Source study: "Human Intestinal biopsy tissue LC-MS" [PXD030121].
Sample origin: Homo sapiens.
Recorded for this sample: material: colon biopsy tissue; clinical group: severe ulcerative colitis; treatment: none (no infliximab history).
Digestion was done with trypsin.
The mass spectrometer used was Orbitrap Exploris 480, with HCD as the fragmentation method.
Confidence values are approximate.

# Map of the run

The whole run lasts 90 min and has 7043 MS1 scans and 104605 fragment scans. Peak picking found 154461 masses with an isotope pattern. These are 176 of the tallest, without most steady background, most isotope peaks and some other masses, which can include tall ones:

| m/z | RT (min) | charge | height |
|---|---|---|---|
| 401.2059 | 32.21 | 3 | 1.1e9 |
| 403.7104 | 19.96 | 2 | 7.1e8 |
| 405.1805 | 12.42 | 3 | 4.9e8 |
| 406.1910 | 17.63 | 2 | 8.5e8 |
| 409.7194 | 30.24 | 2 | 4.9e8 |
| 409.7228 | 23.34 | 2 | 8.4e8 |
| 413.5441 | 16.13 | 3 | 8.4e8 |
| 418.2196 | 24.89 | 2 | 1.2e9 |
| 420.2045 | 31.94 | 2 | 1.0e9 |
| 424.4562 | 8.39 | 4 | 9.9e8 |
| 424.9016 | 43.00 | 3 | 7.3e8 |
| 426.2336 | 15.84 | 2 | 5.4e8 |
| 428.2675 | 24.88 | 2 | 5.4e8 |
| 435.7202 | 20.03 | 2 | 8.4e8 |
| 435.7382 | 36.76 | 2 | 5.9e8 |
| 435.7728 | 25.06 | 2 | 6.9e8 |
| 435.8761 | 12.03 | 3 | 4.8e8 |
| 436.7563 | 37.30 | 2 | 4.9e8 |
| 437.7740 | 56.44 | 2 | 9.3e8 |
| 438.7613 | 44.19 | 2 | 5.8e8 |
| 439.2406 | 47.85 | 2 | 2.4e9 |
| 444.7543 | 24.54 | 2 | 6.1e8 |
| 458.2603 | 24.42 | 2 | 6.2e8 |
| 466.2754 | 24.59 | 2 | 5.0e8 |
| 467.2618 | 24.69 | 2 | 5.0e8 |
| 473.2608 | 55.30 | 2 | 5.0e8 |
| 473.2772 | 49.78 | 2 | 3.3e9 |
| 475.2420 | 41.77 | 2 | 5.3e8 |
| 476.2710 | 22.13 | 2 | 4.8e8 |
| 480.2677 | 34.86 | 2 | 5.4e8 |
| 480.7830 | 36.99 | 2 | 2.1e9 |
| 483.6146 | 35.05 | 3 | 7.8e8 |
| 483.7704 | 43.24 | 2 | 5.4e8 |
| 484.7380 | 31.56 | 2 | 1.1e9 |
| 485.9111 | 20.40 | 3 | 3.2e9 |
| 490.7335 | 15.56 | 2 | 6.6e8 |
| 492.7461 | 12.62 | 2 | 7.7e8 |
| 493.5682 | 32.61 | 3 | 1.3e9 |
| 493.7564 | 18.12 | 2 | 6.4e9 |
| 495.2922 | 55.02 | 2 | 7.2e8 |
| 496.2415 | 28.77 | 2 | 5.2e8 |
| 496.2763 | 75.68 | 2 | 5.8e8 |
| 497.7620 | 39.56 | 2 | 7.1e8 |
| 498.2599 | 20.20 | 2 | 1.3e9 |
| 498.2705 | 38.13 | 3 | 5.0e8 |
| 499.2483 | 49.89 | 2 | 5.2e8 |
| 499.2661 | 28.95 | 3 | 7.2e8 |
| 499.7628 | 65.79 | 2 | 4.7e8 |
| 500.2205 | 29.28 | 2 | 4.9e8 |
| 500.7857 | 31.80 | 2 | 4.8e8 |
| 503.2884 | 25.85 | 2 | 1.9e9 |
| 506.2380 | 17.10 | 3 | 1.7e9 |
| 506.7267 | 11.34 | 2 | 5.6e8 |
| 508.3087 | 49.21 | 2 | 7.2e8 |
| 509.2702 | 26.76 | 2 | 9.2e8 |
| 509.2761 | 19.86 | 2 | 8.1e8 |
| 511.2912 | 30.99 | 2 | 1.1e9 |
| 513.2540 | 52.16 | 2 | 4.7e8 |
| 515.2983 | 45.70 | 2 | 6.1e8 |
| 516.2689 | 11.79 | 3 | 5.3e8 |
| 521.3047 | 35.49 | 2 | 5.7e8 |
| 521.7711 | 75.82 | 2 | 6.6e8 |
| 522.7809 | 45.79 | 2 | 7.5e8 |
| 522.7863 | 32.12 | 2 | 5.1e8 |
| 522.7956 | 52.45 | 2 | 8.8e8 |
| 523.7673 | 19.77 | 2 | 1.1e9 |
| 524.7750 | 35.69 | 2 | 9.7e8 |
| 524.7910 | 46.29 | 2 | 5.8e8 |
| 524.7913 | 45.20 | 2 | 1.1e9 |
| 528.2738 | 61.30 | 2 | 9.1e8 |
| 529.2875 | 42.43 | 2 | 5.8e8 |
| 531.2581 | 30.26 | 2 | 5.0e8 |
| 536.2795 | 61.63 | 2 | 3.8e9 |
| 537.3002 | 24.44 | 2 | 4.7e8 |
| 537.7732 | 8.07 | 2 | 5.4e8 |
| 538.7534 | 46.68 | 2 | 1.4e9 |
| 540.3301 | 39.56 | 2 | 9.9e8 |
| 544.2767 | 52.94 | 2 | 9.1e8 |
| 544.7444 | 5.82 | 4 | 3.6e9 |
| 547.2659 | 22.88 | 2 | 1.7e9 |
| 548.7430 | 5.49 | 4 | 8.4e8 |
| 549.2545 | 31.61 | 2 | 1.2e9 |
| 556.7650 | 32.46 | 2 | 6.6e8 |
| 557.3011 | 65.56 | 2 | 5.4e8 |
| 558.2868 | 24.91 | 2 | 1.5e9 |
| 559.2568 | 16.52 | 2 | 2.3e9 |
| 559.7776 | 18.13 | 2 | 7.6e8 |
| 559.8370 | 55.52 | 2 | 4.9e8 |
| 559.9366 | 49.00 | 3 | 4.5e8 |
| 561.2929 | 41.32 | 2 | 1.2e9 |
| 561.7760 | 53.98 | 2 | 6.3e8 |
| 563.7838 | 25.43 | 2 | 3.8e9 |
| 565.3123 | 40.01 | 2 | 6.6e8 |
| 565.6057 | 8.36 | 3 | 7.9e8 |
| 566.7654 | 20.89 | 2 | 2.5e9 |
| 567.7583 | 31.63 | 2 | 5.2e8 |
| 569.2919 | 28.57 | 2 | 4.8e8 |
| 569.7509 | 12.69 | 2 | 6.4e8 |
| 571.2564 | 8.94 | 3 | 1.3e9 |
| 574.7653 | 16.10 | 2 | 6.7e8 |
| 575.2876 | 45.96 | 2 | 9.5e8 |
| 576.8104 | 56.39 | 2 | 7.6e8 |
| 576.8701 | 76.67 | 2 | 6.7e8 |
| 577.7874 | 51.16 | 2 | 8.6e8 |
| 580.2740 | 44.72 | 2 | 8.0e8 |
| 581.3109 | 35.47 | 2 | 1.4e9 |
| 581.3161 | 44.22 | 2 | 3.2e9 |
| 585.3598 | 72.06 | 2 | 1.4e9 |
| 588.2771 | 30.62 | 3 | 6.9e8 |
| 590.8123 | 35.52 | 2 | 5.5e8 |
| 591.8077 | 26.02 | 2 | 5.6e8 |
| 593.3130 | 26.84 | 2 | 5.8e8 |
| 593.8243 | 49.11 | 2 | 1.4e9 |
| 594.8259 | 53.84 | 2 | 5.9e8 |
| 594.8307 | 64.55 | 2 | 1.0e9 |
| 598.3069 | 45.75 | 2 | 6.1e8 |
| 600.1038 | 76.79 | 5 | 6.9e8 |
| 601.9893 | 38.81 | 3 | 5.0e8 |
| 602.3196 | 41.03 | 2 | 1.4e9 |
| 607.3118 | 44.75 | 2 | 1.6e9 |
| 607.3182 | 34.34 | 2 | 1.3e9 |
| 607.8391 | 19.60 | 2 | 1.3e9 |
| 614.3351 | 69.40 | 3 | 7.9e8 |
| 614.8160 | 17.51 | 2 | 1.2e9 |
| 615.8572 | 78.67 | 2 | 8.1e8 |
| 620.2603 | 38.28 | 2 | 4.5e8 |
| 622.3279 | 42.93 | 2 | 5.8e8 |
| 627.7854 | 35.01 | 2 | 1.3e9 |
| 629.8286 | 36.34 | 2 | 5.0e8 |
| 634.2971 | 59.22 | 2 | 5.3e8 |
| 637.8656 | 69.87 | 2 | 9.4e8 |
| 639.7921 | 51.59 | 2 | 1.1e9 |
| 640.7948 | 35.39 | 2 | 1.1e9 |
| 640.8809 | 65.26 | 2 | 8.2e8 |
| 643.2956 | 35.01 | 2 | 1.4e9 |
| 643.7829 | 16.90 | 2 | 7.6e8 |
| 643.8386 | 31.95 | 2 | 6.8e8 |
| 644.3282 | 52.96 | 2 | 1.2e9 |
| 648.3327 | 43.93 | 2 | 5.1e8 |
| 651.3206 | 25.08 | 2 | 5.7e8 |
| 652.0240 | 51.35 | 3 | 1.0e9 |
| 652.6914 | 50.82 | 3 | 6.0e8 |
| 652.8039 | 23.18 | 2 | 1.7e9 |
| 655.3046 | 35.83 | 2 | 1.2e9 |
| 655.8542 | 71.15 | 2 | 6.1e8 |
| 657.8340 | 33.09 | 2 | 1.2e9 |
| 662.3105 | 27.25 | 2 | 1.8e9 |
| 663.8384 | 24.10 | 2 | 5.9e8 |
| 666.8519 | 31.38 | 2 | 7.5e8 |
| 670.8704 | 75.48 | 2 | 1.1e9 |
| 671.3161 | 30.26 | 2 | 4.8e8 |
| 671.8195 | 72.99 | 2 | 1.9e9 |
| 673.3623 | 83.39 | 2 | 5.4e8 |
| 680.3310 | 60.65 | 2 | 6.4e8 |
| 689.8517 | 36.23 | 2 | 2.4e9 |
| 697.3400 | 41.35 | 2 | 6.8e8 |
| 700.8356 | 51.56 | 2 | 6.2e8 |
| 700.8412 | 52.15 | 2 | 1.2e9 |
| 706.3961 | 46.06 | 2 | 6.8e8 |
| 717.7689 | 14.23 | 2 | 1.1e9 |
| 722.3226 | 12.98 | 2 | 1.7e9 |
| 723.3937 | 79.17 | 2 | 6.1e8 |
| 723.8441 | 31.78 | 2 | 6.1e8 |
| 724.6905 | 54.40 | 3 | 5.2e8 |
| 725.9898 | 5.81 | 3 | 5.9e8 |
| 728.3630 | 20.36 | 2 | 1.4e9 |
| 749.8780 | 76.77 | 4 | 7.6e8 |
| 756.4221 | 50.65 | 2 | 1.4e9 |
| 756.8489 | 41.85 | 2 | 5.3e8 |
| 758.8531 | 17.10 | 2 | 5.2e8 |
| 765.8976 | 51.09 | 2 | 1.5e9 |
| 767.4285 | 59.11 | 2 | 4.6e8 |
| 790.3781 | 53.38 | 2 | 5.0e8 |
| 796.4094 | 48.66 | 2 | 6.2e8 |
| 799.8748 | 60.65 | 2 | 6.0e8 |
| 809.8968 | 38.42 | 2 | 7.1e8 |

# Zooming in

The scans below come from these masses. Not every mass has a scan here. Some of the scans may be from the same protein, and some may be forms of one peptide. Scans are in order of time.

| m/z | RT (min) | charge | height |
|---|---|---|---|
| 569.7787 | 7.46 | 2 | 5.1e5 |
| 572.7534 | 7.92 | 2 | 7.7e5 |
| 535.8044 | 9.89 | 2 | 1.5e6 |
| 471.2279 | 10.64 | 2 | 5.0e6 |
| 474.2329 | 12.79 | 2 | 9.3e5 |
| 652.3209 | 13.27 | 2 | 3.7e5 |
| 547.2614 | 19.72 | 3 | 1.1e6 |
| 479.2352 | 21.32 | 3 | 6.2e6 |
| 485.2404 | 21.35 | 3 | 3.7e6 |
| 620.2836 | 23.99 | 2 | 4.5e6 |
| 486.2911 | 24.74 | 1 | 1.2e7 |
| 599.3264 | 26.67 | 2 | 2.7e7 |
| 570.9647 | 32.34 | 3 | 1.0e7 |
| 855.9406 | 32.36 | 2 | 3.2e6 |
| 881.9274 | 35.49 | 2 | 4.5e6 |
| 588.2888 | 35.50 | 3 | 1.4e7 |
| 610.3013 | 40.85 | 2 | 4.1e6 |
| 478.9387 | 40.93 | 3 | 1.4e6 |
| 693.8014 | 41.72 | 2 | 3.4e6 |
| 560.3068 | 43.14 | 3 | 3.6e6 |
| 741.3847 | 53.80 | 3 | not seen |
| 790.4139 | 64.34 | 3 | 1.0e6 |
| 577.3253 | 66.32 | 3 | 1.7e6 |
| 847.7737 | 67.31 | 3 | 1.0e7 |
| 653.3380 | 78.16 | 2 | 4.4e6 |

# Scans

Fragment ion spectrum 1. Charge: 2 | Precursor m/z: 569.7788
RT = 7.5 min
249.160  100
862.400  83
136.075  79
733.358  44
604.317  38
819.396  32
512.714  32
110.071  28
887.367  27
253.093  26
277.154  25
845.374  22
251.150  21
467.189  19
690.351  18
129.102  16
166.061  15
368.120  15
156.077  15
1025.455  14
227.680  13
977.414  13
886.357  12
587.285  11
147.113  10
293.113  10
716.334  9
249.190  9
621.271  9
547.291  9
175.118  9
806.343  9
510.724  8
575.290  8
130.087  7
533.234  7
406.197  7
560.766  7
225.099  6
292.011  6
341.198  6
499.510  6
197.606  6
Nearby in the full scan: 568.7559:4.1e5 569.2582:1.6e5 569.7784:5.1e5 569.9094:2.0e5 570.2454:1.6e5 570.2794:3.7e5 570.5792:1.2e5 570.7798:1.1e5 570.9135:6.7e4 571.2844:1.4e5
Labelled peaks: 175.118 [y1+] | 547.291 [y4+] | 604.317 [y5+] | 733.358 [y6+] | 862.400 [y7+] | 1025.455 [y8+] | 277.154 [b2+] | 406.197 [b3+] | 587.285 [y5-NH3+] | 716.334 [y6-NH3+] | 845.374 [y7-NH3+] | 249.160 [a2+] | 560.766 [precursor-H2O++] | 293.113 [internal-YE] | 136.075 [imm. Y]
Assignment: LYEEGSNK[Carbamyl]R
Confidence: very likely, 90%
Source protein: Proteasome subunit alpha type-3 (PSMA3, P25788)

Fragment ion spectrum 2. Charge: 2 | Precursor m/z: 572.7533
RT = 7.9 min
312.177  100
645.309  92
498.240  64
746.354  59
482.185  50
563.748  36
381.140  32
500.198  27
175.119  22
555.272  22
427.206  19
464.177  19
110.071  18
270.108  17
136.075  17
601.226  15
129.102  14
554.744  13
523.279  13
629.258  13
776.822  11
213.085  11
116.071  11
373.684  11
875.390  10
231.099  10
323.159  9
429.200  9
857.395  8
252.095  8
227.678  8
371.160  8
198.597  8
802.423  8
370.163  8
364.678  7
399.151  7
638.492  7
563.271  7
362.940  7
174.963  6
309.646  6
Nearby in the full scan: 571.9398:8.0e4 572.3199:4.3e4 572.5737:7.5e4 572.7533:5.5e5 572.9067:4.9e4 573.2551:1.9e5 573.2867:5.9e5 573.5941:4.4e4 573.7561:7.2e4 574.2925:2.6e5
Labelled peaks: 175.119 [y1+] | 312.177 [y2+] | 427.206 [y3+] | 498.240 [y4+] | 645.309 [y5+] | 323.159 [y5++] | 746.354 [y6+] | 373.684 [y6++] | 875.390 [y7+] | 270.108 [b3+] | 399.151 [b4+] | 500.198 [b5+] | 364.678 [y6-H2O++] | 857.395 [y7-H2O+] | 429.200 [y7-H2O++] | 252.095 [b3-H2O+] | 381.140 [b4-H2O+] | 482.185 [b5-H2O+] | 629.258 [b6-H2O+] | 563.748 [precursor-H2O++] | 213.085 [internal-TE-H2O] | 231.099 [internal-TE] | 110.071 [imm. H]
Assignment: [Glu->pyro-Glu]-EGTETFADHR
Confidence: likely, 75%
Source protein: Talin-1 (TLN1, Q9Y490), if the peptide is right

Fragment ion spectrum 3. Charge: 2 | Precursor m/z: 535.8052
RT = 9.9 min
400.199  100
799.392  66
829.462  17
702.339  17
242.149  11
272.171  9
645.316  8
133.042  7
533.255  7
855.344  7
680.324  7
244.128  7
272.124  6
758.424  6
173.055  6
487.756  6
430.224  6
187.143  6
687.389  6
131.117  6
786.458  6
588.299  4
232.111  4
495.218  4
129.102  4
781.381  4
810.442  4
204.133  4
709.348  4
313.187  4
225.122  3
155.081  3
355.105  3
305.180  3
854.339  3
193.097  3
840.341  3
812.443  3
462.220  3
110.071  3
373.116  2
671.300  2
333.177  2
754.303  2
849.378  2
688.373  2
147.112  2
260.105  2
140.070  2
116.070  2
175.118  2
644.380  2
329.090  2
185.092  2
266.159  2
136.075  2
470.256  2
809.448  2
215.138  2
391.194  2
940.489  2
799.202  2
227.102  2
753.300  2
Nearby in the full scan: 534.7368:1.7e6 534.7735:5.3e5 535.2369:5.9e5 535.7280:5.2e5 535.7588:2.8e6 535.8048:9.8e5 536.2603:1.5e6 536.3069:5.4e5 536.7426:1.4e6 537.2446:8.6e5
Labelled peaks: 175.118 [y1+] | 687.389 [y6+] | 758.424 [y7+] | 829.462 [y8+] | 242.149 [b2+] | 313.187 [b3+] | 940.489 [y9-NH3+] | 225.122 [b2-NH3+]
Assignment: LQAAGNAVK[Carbamyl]R
Confidence: toss-up, 40%
Source protein: Talin-1 (TLN1, Q9Y490) (or a close relative), if the peptide is right

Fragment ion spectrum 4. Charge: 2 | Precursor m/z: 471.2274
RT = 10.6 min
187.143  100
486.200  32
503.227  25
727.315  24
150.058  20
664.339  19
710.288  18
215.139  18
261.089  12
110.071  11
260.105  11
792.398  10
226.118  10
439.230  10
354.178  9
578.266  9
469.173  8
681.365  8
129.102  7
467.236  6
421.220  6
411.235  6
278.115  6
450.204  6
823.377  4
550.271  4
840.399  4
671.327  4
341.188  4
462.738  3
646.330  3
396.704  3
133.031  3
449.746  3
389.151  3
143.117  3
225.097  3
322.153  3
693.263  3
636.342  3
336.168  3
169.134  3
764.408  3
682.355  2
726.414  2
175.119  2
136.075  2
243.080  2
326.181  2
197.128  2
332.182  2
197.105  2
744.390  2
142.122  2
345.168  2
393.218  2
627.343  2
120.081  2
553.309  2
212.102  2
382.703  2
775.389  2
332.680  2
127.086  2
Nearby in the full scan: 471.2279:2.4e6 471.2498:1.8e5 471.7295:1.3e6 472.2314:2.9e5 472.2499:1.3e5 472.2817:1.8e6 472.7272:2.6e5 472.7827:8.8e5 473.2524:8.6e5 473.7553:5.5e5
Labelled peaks: 150.058 [y1+] | 278.115 [y2+] | 503.227 [y4+] | 727.315 [y6+] | 840.399 [y7+] | 215.139 [b2+] | 439.230 [b4+] | 664.339 [b6+] | 792.398 [b7+] | 396.704 [b7++] | 260.105 [y2-H2O+] | 261.089 [y2-NH3+] | 389.151 [y3-NH3+] | 486.200 [y4-NH3+] | 710.288 [y6-NH3+] | 823.377 [y7-NH3+] | 197.128 [b2-H2O+] | 421.220 [b4-H2O+] | 646.330 [b6-H2O+] | 187.143 [a2+] | 411.235 [a4+] | 636.342 [a6+] | 764.408 [a7+] | 197.105 [internal-SH-CO] | 225.097 [internal-SH] | 226.118 [internal-PQ] | 322.153 [internal-SHP] | 354.178 [internal-PQQ] | 110.071 [imm. H]
Assignment: TLSHPQQM
Confidence: very likely, 95%
Source protein: Talin-1 (TLN1, Q9Y490)

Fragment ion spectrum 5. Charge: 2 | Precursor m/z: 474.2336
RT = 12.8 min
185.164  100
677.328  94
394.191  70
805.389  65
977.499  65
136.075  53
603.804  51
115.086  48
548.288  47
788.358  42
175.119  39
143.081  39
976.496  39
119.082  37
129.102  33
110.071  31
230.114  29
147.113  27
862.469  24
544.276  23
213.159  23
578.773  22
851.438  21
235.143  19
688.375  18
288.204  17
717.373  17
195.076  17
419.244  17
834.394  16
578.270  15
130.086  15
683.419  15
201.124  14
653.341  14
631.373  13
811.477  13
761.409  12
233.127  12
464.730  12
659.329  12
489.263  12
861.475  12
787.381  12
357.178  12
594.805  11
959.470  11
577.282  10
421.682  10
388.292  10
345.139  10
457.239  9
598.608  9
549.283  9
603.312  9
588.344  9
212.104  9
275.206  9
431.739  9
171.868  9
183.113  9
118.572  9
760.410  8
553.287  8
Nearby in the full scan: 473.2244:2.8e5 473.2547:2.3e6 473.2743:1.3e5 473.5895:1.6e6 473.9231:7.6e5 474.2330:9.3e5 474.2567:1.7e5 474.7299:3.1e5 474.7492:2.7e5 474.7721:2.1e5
Labelled peaks: 175.119 [y1+] | 288.204 [y2+] | 419.244 [y3+] | 548.288 [y4+] | 677.328 [y5+] | 805.389 [y6+] | 143.081 [b2+] | 659.329 [y5-H2O+] | 787.381 [y6-H2O+] | 788.358 [y6-NH3+] | 394.191 [y6-H2O++] | 115.086 [a2+]
Assignment: AAQEEMLR
Confidence: near certain, 99%
Source protein: Talin-1 (TLN1, Q9Y490)

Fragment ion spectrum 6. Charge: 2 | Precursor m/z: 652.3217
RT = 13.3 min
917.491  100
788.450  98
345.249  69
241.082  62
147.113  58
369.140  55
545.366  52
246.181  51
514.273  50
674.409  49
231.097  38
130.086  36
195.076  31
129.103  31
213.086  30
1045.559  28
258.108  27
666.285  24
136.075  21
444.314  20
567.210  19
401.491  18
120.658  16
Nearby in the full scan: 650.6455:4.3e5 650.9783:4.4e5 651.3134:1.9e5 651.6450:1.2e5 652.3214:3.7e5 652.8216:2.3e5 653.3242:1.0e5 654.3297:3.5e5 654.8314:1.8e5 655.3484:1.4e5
Labelled peaks: 147.113 [y1+] | 246.181 [y2+] | 345.249 [y3+] | 444.314 [y4+] | 545.366 [y5+] | 674.409 [y6+] | 788.450 [y7+] | 917.491 [y8+] | 1045.559 [y9+] | 129.103 [y1-H2O+] | 130.086 [y1-NH3+] | 514.273 [y9-H2O++] | 241.082 [b2-H2O+] | 369.140 [b3-H2O+] | 231.097 [a2+] | 258.108 [internal-EQ]
Assignment: EEQENETVVVK
Confidence: near certain, 99%
Source protein: Talin-1 (TLN1, Q9Y490)

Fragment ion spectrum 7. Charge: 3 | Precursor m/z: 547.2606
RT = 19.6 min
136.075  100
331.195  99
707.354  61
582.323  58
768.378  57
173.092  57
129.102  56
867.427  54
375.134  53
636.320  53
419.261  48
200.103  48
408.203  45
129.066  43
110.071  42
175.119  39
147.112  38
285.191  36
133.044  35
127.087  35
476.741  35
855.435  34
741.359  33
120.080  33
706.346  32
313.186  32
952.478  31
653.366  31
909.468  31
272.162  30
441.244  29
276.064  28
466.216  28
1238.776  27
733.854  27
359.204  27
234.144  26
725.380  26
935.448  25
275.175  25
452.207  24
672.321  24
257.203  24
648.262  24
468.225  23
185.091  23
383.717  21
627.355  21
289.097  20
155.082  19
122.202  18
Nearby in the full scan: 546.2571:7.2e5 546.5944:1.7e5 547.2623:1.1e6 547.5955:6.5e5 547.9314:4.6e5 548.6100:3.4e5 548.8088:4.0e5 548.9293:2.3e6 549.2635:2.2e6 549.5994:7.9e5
Labelled peaks: 147.112 [y1+] | 419.261 [y3+] | 582.323 [y4+] | 653.366 [y5+] | 768.378 [y6+] | 952.478 [y8+] | 476.741 [y8++] | 129.066 [b2+] | 200.103 [b3+] | 313.186 [b4+] | 441.244 [b5+] | 129.102 [y1-H2O+] | 935.448 [y8-NH3+] | 468.225 [y8-NH3++] | 285.191 [a4+] | 133.044 [imm. C(cam)] | 136.075 [imm. Y]
Assignment: AGALQC[Carbamidomethyl]SPSDAYTK[Carbamyl]K
Confidence: very likely, 90%
Source protein: Talin-1 (TLN1, Q9Y490)

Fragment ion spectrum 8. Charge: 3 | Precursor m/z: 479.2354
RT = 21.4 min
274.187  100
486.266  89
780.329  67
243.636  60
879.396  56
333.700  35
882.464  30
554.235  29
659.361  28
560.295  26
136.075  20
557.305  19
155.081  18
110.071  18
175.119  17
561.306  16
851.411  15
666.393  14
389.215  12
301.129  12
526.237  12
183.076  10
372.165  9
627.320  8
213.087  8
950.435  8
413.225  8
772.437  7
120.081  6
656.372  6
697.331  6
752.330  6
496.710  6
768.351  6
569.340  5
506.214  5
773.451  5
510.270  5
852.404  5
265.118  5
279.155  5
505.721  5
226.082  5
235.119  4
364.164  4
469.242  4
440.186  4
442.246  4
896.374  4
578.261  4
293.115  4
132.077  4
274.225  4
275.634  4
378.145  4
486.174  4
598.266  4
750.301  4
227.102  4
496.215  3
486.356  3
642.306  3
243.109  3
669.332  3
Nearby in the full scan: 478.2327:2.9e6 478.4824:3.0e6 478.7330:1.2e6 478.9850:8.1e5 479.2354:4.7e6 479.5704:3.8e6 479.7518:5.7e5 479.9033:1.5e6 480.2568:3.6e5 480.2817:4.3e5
Labelled peaks: 175.119 [y1+] | 274.187 [y2+] | 389.215 [y3+] | 486.266 [y4+] | 243.636 [y4++] | 557.305 [y5+] | 279.155 [y5++] | 656.372 [y6+] | 882.464 [y8+] | 510.270 [y9++] | 627.320 [y11++] | 183.076 [b2+] | 554.235 [b5+] | 780.329 [b7+] | 879.396 [b8+] | 950.435 [b9+] | 469.242 [y4-NH3+] | 155.081 [a2+] | 526.237 [a5+] | 752.330 [a7+] | 213.087 [internal-PD] | 227.102 [internal-PE] | 235.119 [internal-HP] | 301.129 [internal-YH] | 364.164 [internal-HPE] | 372.165 [internal-AYH] | 110.071 [imm. H] | 136.075 [imm. Y]
Assignment: [Glu->pyro-Glu]-EAAYHPEVAPDVR
Confidence: likely, 75%
Source protein: Talin-1 (TLN1, Q9Y490), if the peptide is right

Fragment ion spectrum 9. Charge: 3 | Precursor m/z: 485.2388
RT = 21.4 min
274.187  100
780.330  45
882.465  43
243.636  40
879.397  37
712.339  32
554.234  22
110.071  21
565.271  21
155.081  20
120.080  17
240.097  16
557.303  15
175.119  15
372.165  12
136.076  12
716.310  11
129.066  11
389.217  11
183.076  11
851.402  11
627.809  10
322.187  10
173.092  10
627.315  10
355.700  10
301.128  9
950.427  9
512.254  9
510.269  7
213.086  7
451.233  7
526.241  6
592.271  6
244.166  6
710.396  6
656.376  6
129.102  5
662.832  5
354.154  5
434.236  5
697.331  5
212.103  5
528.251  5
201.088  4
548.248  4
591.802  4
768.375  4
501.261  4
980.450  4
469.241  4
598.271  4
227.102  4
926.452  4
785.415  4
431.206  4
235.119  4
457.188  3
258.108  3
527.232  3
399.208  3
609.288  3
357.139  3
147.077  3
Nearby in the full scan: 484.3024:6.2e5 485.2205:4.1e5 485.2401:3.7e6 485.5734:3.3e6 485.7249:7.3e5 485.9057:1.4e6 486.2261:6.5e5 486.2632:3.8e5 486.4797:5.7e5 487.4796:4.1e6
Labelled peaks: 175.119 [y1+] | 274.187 [y2+] | 389.217 [y3+] | 243.636 [y4++] | 557.303 [y5+] | 656.376 [y6+] | 785.415 [y7+] | 882.465 [y8+] | 510.269 [y9++] | 591.802 [y10++] | 627.315 [y11++] | 662.832 [y12++] | 201.088 [b2+] | 469.241 [y4-NH3+] | 501.261 [y9-H2O++] | 183.076 [b2-H2O+] | 554.234 [b5-H2O+] | 780.330 [b7-H2O+] | 879.397 [b8-H2O+] | 950.427 [b9-H2O+] | 173.092 [a2+] | 213.086 [internal-PD] | 227.102 [internal-PE] | 235.119 [internal-HP] | 301.128 [internal-YH] | 372.165 [internal-AYH] | 609.288 [internal-PEVAPD] | 110.071 [imm. H] | 136.076 [imm. Y]
Assignment: EAAYHPEVAPDVR
Confidence: near certain, 99%
Source protein: Talin-1 (TLN1, Q9Y490)

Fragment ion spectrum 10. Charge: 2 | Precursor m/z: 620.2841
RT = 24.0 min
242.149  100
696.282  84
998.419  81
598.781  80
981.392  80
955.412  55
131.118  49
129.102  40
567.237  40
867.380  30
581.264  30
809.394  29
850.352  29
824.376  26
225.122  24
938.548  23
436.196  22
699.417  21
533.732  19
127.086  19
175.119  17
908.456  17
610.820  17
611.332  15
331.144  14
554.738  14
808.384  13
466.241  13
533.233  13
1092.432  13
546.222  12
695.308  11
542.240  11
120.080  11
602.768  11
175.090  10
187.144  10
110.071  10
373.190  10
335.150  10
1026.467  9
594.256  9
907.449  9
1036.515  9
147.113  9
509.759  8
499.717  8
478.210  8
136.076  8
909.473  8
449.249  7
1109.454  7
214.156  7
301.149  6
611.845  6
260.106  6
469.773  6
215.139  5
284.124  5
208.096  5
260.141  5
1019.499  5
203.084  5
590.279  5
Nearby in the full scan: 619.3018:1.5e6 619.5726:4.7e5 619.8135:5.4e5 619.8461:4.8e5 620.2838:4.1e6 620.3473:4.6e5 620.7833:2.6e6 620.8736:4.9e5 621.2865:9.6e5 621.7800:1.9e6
Labelled peaks: 175.119 [y1+] | 335.150 [y2+] | 436.196 [y3+] | 567.237 [y4+] | 284.124 [y4++] | 696.282 [y5+] | 867.380 [y6+] | 998.419 [y7+] | 499.717 [y7++] | 242.149 [b2+] | 373.190 [b3+] | 533.233 [b8++] | 850.352 [y6-NH3+] | 981.392 [y7-NH3+] | 1109.454 [y8-NH3+] | 554.738 [y8-H2O++] | 225.122 [b2-NH3+] | 214.156 [a2+] | 260.106 [internal-QM] | 301.149 [internal-K[Carbamyl]E]
Assignment: LQMK[Carbamyl]EMTC[Carbamidomethyl]R
Confidence: very likely, 90%
Source protein: Proteasome subunit alpha type-3 (PSMA3, P25788)

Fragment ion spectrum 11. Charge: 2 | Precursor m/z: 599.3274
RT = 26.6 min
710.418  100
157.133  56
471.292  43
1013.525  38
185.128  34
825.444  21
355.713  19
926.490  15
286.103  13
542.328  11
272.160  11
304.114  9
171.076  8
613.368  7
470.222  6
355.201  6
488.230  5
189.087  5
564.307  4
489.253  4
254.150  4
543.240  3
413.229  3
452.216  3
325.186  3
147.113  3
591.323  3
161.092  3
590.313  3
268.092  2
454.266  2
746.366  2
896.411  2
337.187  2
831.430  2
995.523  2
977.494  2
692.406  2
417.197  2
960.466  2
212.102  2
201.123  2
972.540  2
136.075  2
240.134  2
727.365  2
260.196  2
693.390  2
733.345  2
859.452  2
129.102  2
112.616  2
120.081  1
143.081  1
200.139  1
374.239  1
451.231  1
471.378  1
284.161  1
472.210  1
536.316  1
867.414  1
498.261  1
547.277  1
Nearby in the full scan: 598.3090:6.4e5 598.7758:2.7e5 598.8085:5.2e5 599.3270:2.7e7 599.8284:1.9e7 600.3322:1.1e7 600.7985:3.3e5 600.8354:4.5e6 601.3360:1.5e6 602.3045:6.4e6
Labelled peaks: 147.113 [y1+] | 260.196 [y2+] | 374.239 [y3+] | 471.292 [y4+] | 542.328 [y5+] | 613.368 [y6+] | 710.418 [y7+] | 355.713 [y7++] | 825.444 [y8+] | 413.229 [y8++] | 926.490 [y9+] | 1013.525 [y10+] | 185.128 [b2+] | 272.160 [b3+] | 488.230 [b5+] | 727.365 [b8+] | 129.102 [y1-H2O+] | 454.266 [y4-NH3+] | 693.390 [y7-NH3+] | 498.261 [y10-H2O++] | 254.150 [b3-H2O+] | 355.201 [b4-H2O+] | 470.222 [b5-H2O+] | 157.133 [a2+] | 143.081 [internal-AA] | 161.092 [internal-ST-CO] | 171.076 [internal-ST-H2O] | 189.087 [internal-ST] | 201.123 [internal-LS] | 212.102 [internal-PN] | 240.134 [internal-PAA] | 286.103 [internal-STD-H2O] | 304.114 [internal-STD] | 325.186 [internal-PNL] | 337.187 [internal-PAAP] | 417.197 [internal-LSTD] | 451.231 [internal-PAAPN]
Assignment: ALSTDPAAPNLK
Confidence: near certain, 99%
Source protein: Talin-1 (TLN1, Q9Y490)

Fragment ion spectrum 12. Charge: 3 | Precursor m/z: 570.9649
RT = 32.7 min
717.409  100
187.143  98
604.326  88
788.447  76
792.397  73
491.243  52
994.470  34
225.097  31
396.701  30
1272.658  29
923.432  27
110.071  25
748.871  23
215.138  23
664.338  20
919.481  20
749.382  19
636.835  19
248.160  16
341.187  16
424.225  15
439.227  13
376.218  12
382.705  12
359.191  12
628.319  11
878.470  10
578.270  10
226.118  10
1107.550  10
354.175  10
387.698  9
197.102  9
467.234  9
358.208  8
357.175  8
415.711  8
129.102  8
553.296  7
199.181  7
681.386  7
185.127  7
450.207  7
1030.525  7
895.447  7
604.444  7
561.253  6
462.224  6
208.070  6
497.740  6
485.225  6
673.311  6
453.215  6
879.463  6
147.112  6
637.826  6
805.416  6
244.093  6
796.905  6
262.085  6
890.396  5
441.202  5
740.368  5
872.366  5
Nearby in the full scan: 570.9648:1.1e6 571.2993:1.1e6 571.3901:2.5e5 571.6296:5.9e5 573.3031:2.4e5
Against scan 4, the neutral mass is about 769.43 Da heavier. Recurring here: that scan's b2+, b4+, b6+, b7+ and b7++. Shifted by that mass: that scan's y1+ to 919.481 (y8+ here), y4+ to 1272.658 (y11+ here).
Labelled peaks: 147.112 [y1+] | 248.160 [y2+] | 376.218 [y3+] | 491.243 [y4+] | 604.326 [y5+] | 717.409 [y6+] | 788.447 [y7+] | 919.481 [y8+] | 1272.658 [y11+] | 636.835 [y11++] | 748.871 [y13++] | 805.416 [y14++] | 215.138 [b2+] | 439.227 [b4+] | 664.338 [b6+] | 792.397 [b7+] | 396.701 [b7++] | 923.432 [b8+] | 462.224 [b8++] | 994.470 [b9+] | 497.740 [b9++] | 1107.550 [b10+] | 129.102 [y1-H2O+] | 358.208 [y3-H2O+] | 359.191 [y3-NH3+] | 1030.525 [y9-NH3+] | 628.319 [y11-NH3++] | 740.368 [y13-NH3++] | 796.905 [y14-NH3++] | 387.698 [b7-H2O++] | 453.215 [b8-H2O++] | 187.143 [a2+] | 895.447 [a8+] | 185.127 [internal-AL] | 197.102 [internal-SH-CO] | 225.097 [internal-SH] | 226.118 [internal-PQ] | 244.093 [internal-DQ] | 354.175 [internal-PQQ] | 357.175 [internal-LDQ] | 450.207 [internal-SHPQ] | 110.071 [imm. H]
Assignment: TLSHPQQMALLDQTK
Confidence: near certain, 99%
Source protein: Talin-1 (TLN1, Q9Y490)

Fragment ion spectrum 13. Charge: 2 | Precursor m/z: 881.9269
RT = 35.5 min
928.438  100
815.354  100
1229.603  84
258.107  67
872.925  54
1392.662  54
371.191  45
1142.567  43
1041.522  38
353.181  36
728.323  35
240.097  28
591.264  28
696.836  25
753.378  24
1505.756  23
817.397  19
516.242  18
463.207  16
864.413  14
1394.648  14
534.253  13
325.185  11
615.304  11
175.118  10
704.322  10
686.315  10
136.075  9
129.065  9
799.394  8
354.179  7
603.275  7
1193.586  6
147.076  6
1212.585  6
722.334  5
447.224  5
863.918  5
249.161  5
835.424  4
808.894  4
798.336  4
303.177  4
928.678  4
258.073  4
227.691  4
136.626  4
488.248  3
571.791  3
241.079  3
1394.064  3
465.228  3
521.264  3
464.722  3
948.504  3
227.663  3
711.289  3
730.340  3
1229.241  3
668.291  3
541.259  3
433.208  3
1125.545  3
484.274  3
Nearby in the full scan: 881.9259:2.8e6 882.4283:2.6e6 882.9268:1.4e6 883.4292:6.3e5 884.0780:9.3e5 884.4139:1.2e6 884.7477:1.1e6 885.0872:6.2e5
Labelled peaks: 175.118 [y1+] | 303.177 [y2+] | 463.207 [y3+] | 591.264 [y4+] | 728.323 [y5+] | 815.354 [y6+] | 928.438 [y7+] | 464.722 [y7++] | 1041.522 [y8+] | 521.264 [y8++] | 1142.567 [y9+] | 571.791 [y9++] | 1229.603 [y10+] | 615.304 [y10++] | 1392.662 [y11+] | 696.836 [y11++] | 1505.756 [y12+] | 753.378 [y12++] | 258.107 [b2+] | 371.191 [b3+] | 534.253 [b4+] | 722.334 [b6+] | 835.424 [b7+] | 948.504 [b8+] | 798.336 [y6-NH3+] | 1125.545 [y9-NH3+] | 1212.585 [y10-NH3+] | 808.894 [y13-NH3++] | 240.097 [b2-H2O+] | 241.079 [b2-NH3+] | 353.181 [b3-H2O+] | 516.242 [b4-H2O+] | 603.275 [b5-H2O+] | 704.322 [b6-H2O+] | 872.925 [precursor-H2O++] | 136.075 [imm. Y] | 465.228 [y7++ iso1]
Assignment: EQLYSTILSHQC[Carbamidomethyl]QR
Confidence: near certain, 99%
Source protein: G-protein-signaling modulator 3 (GPSM3, Q9Y4H4)

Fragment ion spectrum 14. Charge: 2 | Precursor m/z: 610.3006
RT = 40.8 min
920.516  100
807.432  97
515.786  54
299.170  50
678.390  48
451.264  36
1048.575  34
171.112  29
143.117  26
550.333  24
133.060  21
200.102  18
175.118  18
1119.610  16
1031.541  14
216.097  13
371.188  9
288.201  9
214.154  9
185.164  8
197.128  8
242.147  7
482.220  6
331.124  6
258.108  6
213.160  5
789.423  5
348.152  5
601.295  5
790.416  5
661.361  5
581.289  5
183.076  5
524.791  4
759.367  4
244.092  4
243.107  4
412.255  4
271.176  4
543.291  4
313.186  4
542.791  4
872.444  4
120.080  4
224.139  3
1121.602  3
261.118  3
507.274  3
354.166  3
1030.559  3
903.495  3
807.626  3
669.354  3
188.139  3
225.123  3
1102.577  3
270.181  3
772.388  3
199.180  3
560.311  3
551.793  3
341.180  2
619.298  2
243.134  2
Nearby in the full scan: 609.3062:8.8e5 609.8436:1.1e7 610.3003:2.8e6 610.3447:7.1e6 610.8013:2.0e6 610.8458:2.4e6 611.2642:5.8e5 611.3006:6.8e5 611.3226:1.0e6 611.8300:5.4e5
Labelled peaks: 133.060 [y1+] | 261.118 [y2+] | 348.152 [y3+] | 619.298 [y6+] | 213.160 [b2+] | 270.181 [b3+] | 601.295 [b6+] | 759.367 [b8+] | 872.444 [b9+] | 243.107 [y2-H2O+] | 244.092 [y2-NH3+] | 331.124 [y3-NH3+] | 185.164 [a2+]
Assignment: VLGEAMTGISQN
Confidence: very likely, 90%
Source protein: Talin-1 (TLN1, Q9Y490)

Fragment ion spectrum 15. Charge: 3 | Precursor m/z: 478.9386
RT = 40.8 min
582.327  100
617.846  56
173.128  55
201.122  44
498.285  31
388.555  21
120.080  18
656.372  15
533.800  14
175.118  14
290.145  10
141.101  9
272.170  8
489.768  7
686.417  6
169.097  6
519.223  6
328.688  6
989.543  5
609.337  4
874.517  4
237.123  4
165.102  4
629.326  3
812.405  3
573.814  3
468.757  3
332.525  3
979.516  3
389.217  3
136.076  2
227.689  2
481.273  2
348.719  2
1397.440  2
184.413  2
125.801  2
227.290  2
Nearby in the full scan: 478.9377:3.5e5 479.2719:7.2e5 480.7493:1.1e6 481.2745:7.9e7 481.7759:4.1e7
Labelled peaks: 175.118 [y1+] | 290.145 [y2+] | 629.326 [y5+] | 498.285 [y8++] | 533.800 [y9++] | 582.327 [y10++] | 388.555 [y10+++] | 617.846 [y11++] | 201.122 [b2+] | 489.768 [y8-NH3++] | 573.814 [y10-NH3++] | 609.337 [y11-NH3++] | 173.128 [a2+] | 141.101 [internal-AP-CO] | 169.097 [internal-AP]
Assignment: SLAPAPLRPLEDR
Confidence: near certain, 99%
Source protein: G-protein-signaling modulator 3 (GPSM3, Q9Y4H4)

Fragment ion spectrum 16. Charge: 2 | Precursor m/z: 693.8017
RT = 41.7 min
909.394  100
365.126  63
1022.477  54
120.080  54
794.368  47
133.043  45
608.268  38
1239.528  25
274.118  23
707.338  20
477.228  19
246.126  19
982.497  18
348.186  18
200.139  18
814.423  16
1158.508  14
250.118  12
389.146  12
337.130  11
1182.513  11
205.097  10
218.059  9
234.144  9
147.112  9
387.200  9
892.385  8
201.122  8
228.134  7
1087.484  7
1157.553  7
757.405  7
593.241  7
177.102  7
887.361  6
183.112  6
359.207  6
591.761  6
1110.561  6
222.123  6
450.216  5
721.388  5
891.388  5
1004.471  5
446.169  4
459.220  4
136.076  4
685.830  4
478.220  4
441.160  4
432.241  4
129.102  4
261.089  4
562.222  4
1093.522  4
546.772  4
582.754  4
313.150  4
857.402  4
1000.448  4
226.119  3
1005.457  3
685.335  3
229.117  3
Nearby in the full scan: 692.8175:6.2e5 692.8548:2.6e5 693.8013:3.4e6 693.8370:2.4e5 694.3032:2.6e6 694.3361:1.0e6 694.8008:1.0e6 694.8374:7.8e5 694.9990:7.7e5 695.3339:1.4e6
Labelled peaks: 147.112 [y1+] | 234.144 [y2+] | 348.186 [y3+] | 477.228 [y4+] | 608.268 [y5+] | 707.338 [y6+] | 794.368 [y7+] | 909.394 [y8+] | 1022.477 [y9+] | 1182.513 [y10+] | 591.761 [y10++] | 1239.528 [y11+] | 205.097 [b2+] | 365.126 [b3+] | 593.241 [b5+] | 129.102 [y1-H2O+] | 459.220 [y4-H2O+] | 891.388 [y8-H2O+] | 1004.471 [y9-H2O+] | 1005.457 [y9-NH3+] | 582.754 [y10-H2O++] | 177.102 [a2+] | 337.130 [a3+] | 201.122 [internal-LD-CO] | 218.059 [internal-GC[Carbamidomethyl]] | 229.117 [internal-LD] | 246.126 [internal-C[Carbamidomethyl]L-CO] | 261.089 [internal-ME] | 274.118 [internal-C[Carbamidomethyl]L] | 389.146 [internal-C[Carbamidomethyl]LD] | 446.169 [internal-GC[Carbamidomethyl]LD] | 120.080 [imm. F] | 133.043 [imm. C(cam)]
Assignment: FGC[Carbamidomethyl]LDSVMENSK
Confidence: near certain, 99%
Source protein: Talin-1 (TLN1, Q9Y490)

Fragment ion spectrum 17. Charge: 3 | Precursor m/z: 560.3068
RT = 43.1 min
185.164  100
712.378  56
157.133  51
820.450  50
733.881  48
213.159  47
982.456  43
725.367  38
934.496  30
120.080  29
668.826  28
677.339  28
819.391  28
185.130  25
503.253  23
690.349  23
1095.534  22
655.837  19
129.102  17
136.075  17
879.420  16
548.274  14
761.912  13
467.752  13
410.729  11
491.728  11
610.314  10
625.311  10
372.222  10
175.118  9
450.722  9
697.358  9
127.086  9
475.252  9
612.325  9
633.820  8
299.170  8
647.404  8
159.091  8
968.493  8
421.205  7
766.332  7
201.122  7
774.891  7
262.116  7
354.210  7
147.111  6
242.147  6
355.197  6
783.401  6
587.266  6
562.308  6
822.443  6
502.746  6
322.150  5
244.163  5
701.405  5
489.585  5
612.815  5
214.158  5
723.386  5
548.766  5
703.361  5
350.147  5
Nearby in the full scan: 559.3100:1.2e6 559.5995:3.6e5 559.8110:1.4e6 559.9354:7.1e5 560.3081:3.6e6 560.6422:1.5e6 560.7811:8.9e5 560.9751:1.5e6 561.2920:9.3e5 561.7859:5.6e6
Labelled peaks: 175.118 [y1+] | 690.349 [y6+] | 819.391 [y7+] | 982.456 [y8+] | 491.728 [y8++] | 1095.534 [y9+] | 548.274 [y9++] | 633.820 [y10++] | 677.339 [y11++] | 733.881 [y12++] | 489.585 [y12+++] | 213.159 [b2+] | 625.311 [y10-NH3++] | 668.826 [y11-NH3++] | 725.367 [y12-NH3++] | 774.891 [y13-NH3++] | 185.164 [a2+] | 201.122 [internal-LS] | 354.210 [internal-LSK[Carbamyl]-H2O] | 372.222 [internal-LSK[Carbamyl]] | 136.075 [imm. Y]
Assignment: LVLSK[Carbamyl]LYEEGSNKR
Confidence: very likely, 85%
Source protein: Proteasome subunit alpha type-3 (PSMA3, P25788)

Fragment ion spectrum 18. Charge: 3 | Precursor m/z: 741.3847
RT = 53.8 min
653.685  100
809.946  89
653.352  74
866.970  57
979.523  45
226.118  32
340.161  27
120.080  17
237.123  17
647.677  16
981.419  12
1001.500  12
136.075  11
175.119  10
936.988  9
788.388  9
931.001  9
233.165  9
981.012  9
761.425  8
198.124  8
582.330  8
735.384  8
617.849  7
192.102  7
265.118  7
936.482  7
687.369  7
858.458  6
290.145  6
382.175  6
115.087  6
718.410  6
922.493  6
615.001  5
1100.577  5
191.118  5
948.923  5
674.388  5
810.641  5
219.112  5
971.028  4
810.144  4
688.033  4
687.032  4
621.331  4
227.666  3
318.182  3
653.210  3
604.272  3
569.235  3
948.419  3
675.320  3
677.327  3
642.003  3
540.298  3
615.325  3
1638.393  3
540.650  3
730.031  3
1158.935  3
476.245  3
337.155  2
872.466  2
Relative to scan 15, this peptide measures about 787.34 Da heavier. Shared peaks include that scan's y1+, y2+, y10++ and y11++.
Labelled peaks: 175.119 [y1+] | 290.145 [y2+] | 582.330 [y10++] | 617.849 [y11++] | 674.388 [y12++] | 761.425 [y14++] | 809.946 [y15++] | 866.970 [y16++] | 931.001 [y17++] | 979.523 [y18++] | 653.352 [y18+++] | 687.032 [y19+++] | 265.118 [b2+] | 604.272 [b5+] | 858.458 [y16-NH3++] | 922.493 [y17-NH3++] | 237.123 [a2+] | 735.384 [precursor-H2O+++] | 340.161 [internal-PQN] | 136.075 [imm. Y] | 653.685 [y18+++ iso1] | 687.369 [y19+++ iso1]
Assignment: YTPQNPSSLAPAPLRPLEDR
Confidence: near certain, 99%
Source protein: G-protein-signaling modulator 3 (GPSM3, Q9Y4H4)

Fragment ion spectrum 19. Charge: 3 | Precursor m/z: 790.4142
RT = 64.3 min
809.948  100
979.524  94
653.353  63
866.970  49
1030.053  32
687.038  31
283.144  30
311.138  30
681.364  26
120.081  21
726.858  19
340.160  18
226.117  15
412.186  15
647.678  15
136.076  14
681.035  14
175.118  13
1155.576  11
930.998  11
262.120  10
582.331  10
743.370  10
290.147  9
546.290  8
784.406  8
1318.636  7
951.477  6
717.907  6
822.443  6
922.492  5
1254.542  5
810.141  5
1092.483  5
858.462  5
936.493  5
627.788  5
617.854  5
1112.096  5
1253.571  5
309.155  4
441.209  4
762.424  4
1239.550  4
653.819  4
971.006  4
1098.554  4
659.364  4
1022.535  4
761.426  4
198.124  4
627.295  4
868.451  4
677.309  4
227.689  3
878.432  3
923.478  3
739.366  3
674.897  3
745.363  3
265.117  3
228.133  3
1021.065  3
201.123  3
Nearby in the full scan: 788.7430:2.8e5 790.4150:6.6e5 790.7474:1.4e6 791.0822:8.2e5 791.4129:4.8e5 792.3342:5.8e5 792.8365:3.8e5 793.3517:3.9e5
Compared with scan 18, the neutral mass is about 147.09 Da heavier. Recurring here: scan 18's y11++, y14++, y15++, y16++, y17++, y18++, y18+++ and y19+++.
Labelled peaks: 175.118 [y1+] | 290.147 [y2+] | 582.331 [y10++] | 617.854 [y11++] | 717.907 [y13++] | 761.426 [y14++] | 809.948 [y15++] | 866.970 [y16++] | 930.998 [y17++] | 979.524 [y18++] | 653.353 [y18+++] | 1030.053 [y19++] | 687.038 [y19+++] | 311.138 [b2+] | 412.186 [b3+] | 858.462 [y16-NH3++] | 922.492 [y17-NH3++] | 971.006 [y18-NH3++] | 283.144 [a2+] | 784.406 [precursor-H2O+++] | 198.124 [internal-PQ-CO] | 201.123 [internal-SL] | 226.117 [internal-PQ] | 265.117 [internal-YT] | 340.160 [internal-PQN] | 441.209 [internal-TPQN] | 120.081 [imm. F] | 136.076 [imm. Y]
Assignment: FYTPQNPSSLAPAPLRPLEDR
Confidence: near certain, 99%
Source protein: G-protein-signaling modulator 3 (GPSM3, Q9Y4H4)

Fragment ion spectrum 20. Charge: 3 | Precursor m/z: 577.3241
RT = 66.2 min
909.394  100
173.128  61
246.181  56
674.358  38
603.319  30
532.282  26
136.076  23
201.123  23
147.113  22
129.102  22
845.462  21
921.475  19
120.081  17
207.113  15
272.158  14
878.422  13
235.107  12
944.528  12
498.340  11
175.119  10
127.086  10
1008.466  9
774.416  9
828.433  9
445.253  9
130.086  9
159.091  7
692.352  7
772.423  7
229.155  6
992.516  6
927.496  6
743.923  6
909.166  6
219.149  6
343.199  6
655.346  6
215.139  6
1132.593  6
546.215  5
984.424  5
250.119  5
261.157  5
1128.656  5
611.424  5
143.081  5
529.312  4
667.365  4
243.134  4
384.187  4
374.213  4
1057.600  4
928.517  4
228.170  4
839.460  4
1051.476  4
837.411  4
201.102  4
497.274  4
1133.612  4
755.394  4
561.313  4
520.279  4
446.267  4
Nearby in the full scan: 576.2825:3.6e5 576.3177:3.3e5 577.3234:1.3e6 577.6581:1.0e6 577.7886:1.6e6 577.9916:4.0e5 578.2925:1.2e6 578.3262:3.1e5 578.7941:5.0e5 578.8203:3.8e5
Labelled peaks: 175.119 [y1+] | 374.213 [y3+] | 445.253 [y4+] | 532.282 [y5+] | 603.319 [y6+] | 674.358 [y7+] | 845.462 [y8+] | 944.528 [y9+] | 1057.600 [y10+] | 529.312 [y10++] | 1128.656 [y11+] | 201.123 [b2+] | 272.158 [b3+] | 343.199 [b4+] | 828.433 [y8-NH3+] | 927.496 [y9-NH3+] | 497.274 [b6-H2O+] | 655.346 [b8-H2O+] | 173.128 [a2+]
Assignment: SIAAATSALVK[Carbamyl]AASAAQR
Confidence: very likely, 90%
Source protein: Talin-1 (TLN1, Q9Y490)

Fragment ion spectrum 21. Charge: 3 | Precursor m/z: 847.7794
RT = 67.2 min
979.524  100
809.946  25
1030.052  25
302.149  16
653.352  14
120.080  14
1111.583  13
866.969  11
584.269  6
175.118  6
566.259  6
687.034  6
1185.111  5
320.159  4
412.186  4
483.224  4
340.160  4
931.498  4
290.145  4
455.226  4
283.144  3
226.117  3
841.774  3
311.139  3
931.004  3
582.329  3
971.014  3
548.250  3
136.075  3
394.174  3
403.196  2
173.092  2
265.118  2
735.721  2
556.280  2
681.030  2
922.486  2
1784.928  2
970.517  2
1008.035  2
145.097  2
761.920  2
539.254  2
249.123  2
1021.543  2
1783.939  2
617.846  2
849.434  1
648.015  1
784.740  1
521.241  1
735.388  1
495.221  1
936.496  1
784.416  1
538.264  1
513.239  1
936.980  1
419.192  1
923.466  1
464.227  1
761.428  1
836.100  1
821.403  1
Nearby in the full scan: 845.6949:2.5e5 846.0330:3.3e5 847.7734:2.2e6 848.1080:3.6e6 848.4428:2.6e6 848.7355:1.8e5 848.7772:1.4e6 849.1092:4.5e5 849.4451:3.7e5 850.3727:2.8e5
Relative to scan 19, this peptide measures about 172.10 Da heavier. The peaks in common include that scan's y10++, y11++, y14++, y15++, y16++, y17++, y18++ and y19++. Moved by the same mass: that scan's b2+ to 483.224 (b4+ here), b3+ to 584.269 (b5+ here).
Labelled peaks: 175.118 [y1+] | 290.145 [y2+] | 419.192 [y3+] | 582.329 [y10++] | 617.846 [y11++] | 761.428 [y14++] | 809.946 [y15++] | 866.969 [y16++] | 931.004 [y17++] | 979.524 [y18++] | 1030.052 [y19++] | 1111.583 [y20++] | 1185.111 [y21++] | 173.092 [b2+] | 320.159 [b3+] | 483.224 [b4+] | 584.269 [b5+] | 922.486 [y17-NH3++] | 970.517 [y18-H2O++] | 971.014 [y18-NH3++] | 1021.543 [y19-NH3++] | 302.149 [b3-H2O+] | 566.259 [b5-H2O+] | 145.097 [a2+] | 455.226 [a4+] | 841.774 [precursor-H2O+++] | 226.117 [internal-PQ] | 249.123 [internal-TF] | 265.118 [internal-YT] | 283.144 [internal-FY-CO] | 311.139 [internal-FY] | 340.160 [internal-PQN] | 394.174 [internal-TFY-H2O] | 412.186 [internal-TFY] | 120.080 [imm. F] | 136.075 [imm. Y] | 931.498 [y17++ iso1]
Assignment: ATFYTPQNPSSLAPAPLRPLEDR
Confidence: very likely, 90%
Source protein: G-protein-signaling modulator 3 (GPSM3, Q9Y4H4)

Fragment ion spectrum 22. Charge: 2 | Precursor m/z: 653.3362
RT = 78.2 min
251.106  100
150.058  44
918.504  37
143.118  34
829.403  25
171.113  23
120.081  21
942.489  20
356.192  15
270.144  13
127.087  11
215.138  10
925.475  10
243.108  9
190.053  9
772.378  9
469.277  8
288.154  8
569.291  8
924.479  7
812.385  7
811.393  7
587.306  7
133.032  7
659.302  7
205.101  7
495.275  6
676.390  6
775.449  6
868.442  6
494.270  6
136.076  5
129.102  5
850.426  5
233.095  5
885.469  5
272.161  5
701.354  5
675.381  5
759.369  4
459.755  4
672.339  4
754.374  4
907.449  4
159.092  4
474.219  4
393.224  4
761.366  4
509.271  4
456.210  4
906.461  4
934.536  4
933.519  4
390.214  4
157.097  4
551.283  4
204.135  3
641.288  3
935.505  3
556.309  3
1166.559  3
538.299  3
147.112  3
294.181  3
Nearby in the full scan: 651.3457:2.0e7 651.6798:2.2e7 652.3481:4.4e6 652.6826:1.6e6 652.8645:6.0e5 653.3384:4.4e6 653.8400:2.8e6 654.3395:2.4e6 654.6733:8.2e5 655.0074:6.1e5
Labelled peaks: 150.058 [y1+] | 251.106 [y2+] | 171.113 [b2+] | 272.161 [b3+] | 474.219 [b5+] | 587.306 [b6+] | 701.354 [b7+] | 829.403 [b8+] | 942.489 [b9+] | 233.095 [y2-H2O+] | 456.210 [b5-H2O+] | 569.291 [b6-H2O+] | 811.393 [b8-H2O+] | 812.385 [b8-NH3+] | 924.479 [b9-H2O+] | 143.118 [a2+] | 215.138 [internal-IT] | 243.108 [internal-NQ] | 356.192 [internal-INQ] | 469.277 [internal-INQL]
Assignment: AVTDSINQLITM
Confidence: near certain, 99%
Source protein: Talin-1 (TLN1, Q9Y490)

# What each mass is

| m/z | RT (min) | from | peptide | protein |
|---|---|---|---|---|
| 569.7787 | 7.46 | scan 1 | LYEEGSNK[Carbamyl]R | PSMA3 |
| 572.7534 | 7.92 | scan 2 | [Glu->pyro-Glu]-EGTETFADHR (uncertain) | TLN1, if the peptide is right |
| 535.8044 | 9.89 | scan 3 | LQAAGNAVK[Carbamyl]R (only a guess) | TLN1 (or a close relative), if the peptide is right |
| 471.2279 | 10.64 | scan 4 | TLSHPQQM | TLN1 |
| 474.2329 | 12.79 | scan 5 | AAQEEMLR | TLN1 |
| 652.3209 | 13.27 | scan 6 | EEQENETVVVK | TLN1 |
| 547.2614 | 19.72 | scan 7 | AGALQC[Carbamidomethyl]SPSDAYTK[Carbamyl]K | TLN1 |
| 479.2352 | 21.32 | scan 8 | [Glu->pyro-Glu]-EAAYHPEVAPDVR (uncertain) | TLN1, if the peptide is right |
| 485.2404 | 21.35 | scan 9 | EAAYHPEVAPDVR | TLN1 |
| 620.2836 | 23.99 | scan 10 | LQMK[Carbamyl]EMTC[Carbamidomethyl]R | PSMA3 |
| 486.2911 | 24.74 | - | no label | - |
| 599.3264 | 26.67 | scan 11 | ALSTDPAAPNLK | TLN1 |
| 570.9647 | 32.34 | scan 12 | TLSHPQQMALLDQTK | TLN1 |
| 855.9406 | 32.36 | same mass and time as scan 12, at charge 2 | TLSHPQQMALLDQTK | TLN1 |
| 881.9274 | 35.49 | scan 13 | EQLYSTILSHQC[Carbamidomethyl]QR | GPSM3 |
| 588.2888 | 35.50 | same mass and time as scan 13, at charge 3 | EQLYSTILSHQC[Carbamidomethyl]QR | GPSM3 |
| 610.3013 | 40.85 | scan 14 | VLGEAMTGISQN | TLN1 |
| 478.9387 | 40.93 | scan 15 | SLAPAPLRPLEDR | GPSM3 |
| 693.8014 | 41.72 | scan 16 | FGC[Carbamidomethyl]LDSVMENSK | TLN1 |
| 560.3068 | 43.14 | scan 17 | LVLSK[Carbamyl]LYEEGSNKR | PSMA3 |
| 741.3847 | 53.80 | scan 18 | YTPQNPSSLAPAPLRPLEDR | GPSM3 |
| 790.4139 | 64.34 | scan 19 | FYTPQNPSSLAPAPLRPLEDR | GPSM3 |
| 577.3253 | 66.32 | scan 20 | SIAAATSALVK[Carbamyl]AASAAQR | TLN1 |
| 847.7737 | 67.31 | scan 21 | ATFYTPQNPSSLAPAPLRPLEDR | GPSM3 |
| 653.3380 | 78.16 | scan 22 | AVTDSINQLITM | TLN1 |

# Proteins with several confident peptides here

- Scans 1, 10 and 17: 3 peptides of Proteasome subunit alpha type-3 (PSMA3, P25788). These scans cover residues 53-66 and 180-188 of its 255 residues.
- Scans 4, 5, 6, 7, 9, 11, 12, 14, 16, 20 and 22: 11 peptides of Talin-1 (TLN1, Q9Y490). These scans cover residues 1321-1332, 1341-1352, 1390-1413, 1752-1766, 1934-1948, 2221-2233, 2351-2368, 2481-2491 and 2503-2510 of its 2541 residues. Scans 2, 3 and 8 may belong here too.
- Scans 13, 15, 18, 19 and 21: 5 peptides of G-protein-signaling modulator 3 (GPSM3, Q9Y4H4). These scans cover residues 82-118 of its 160 residues.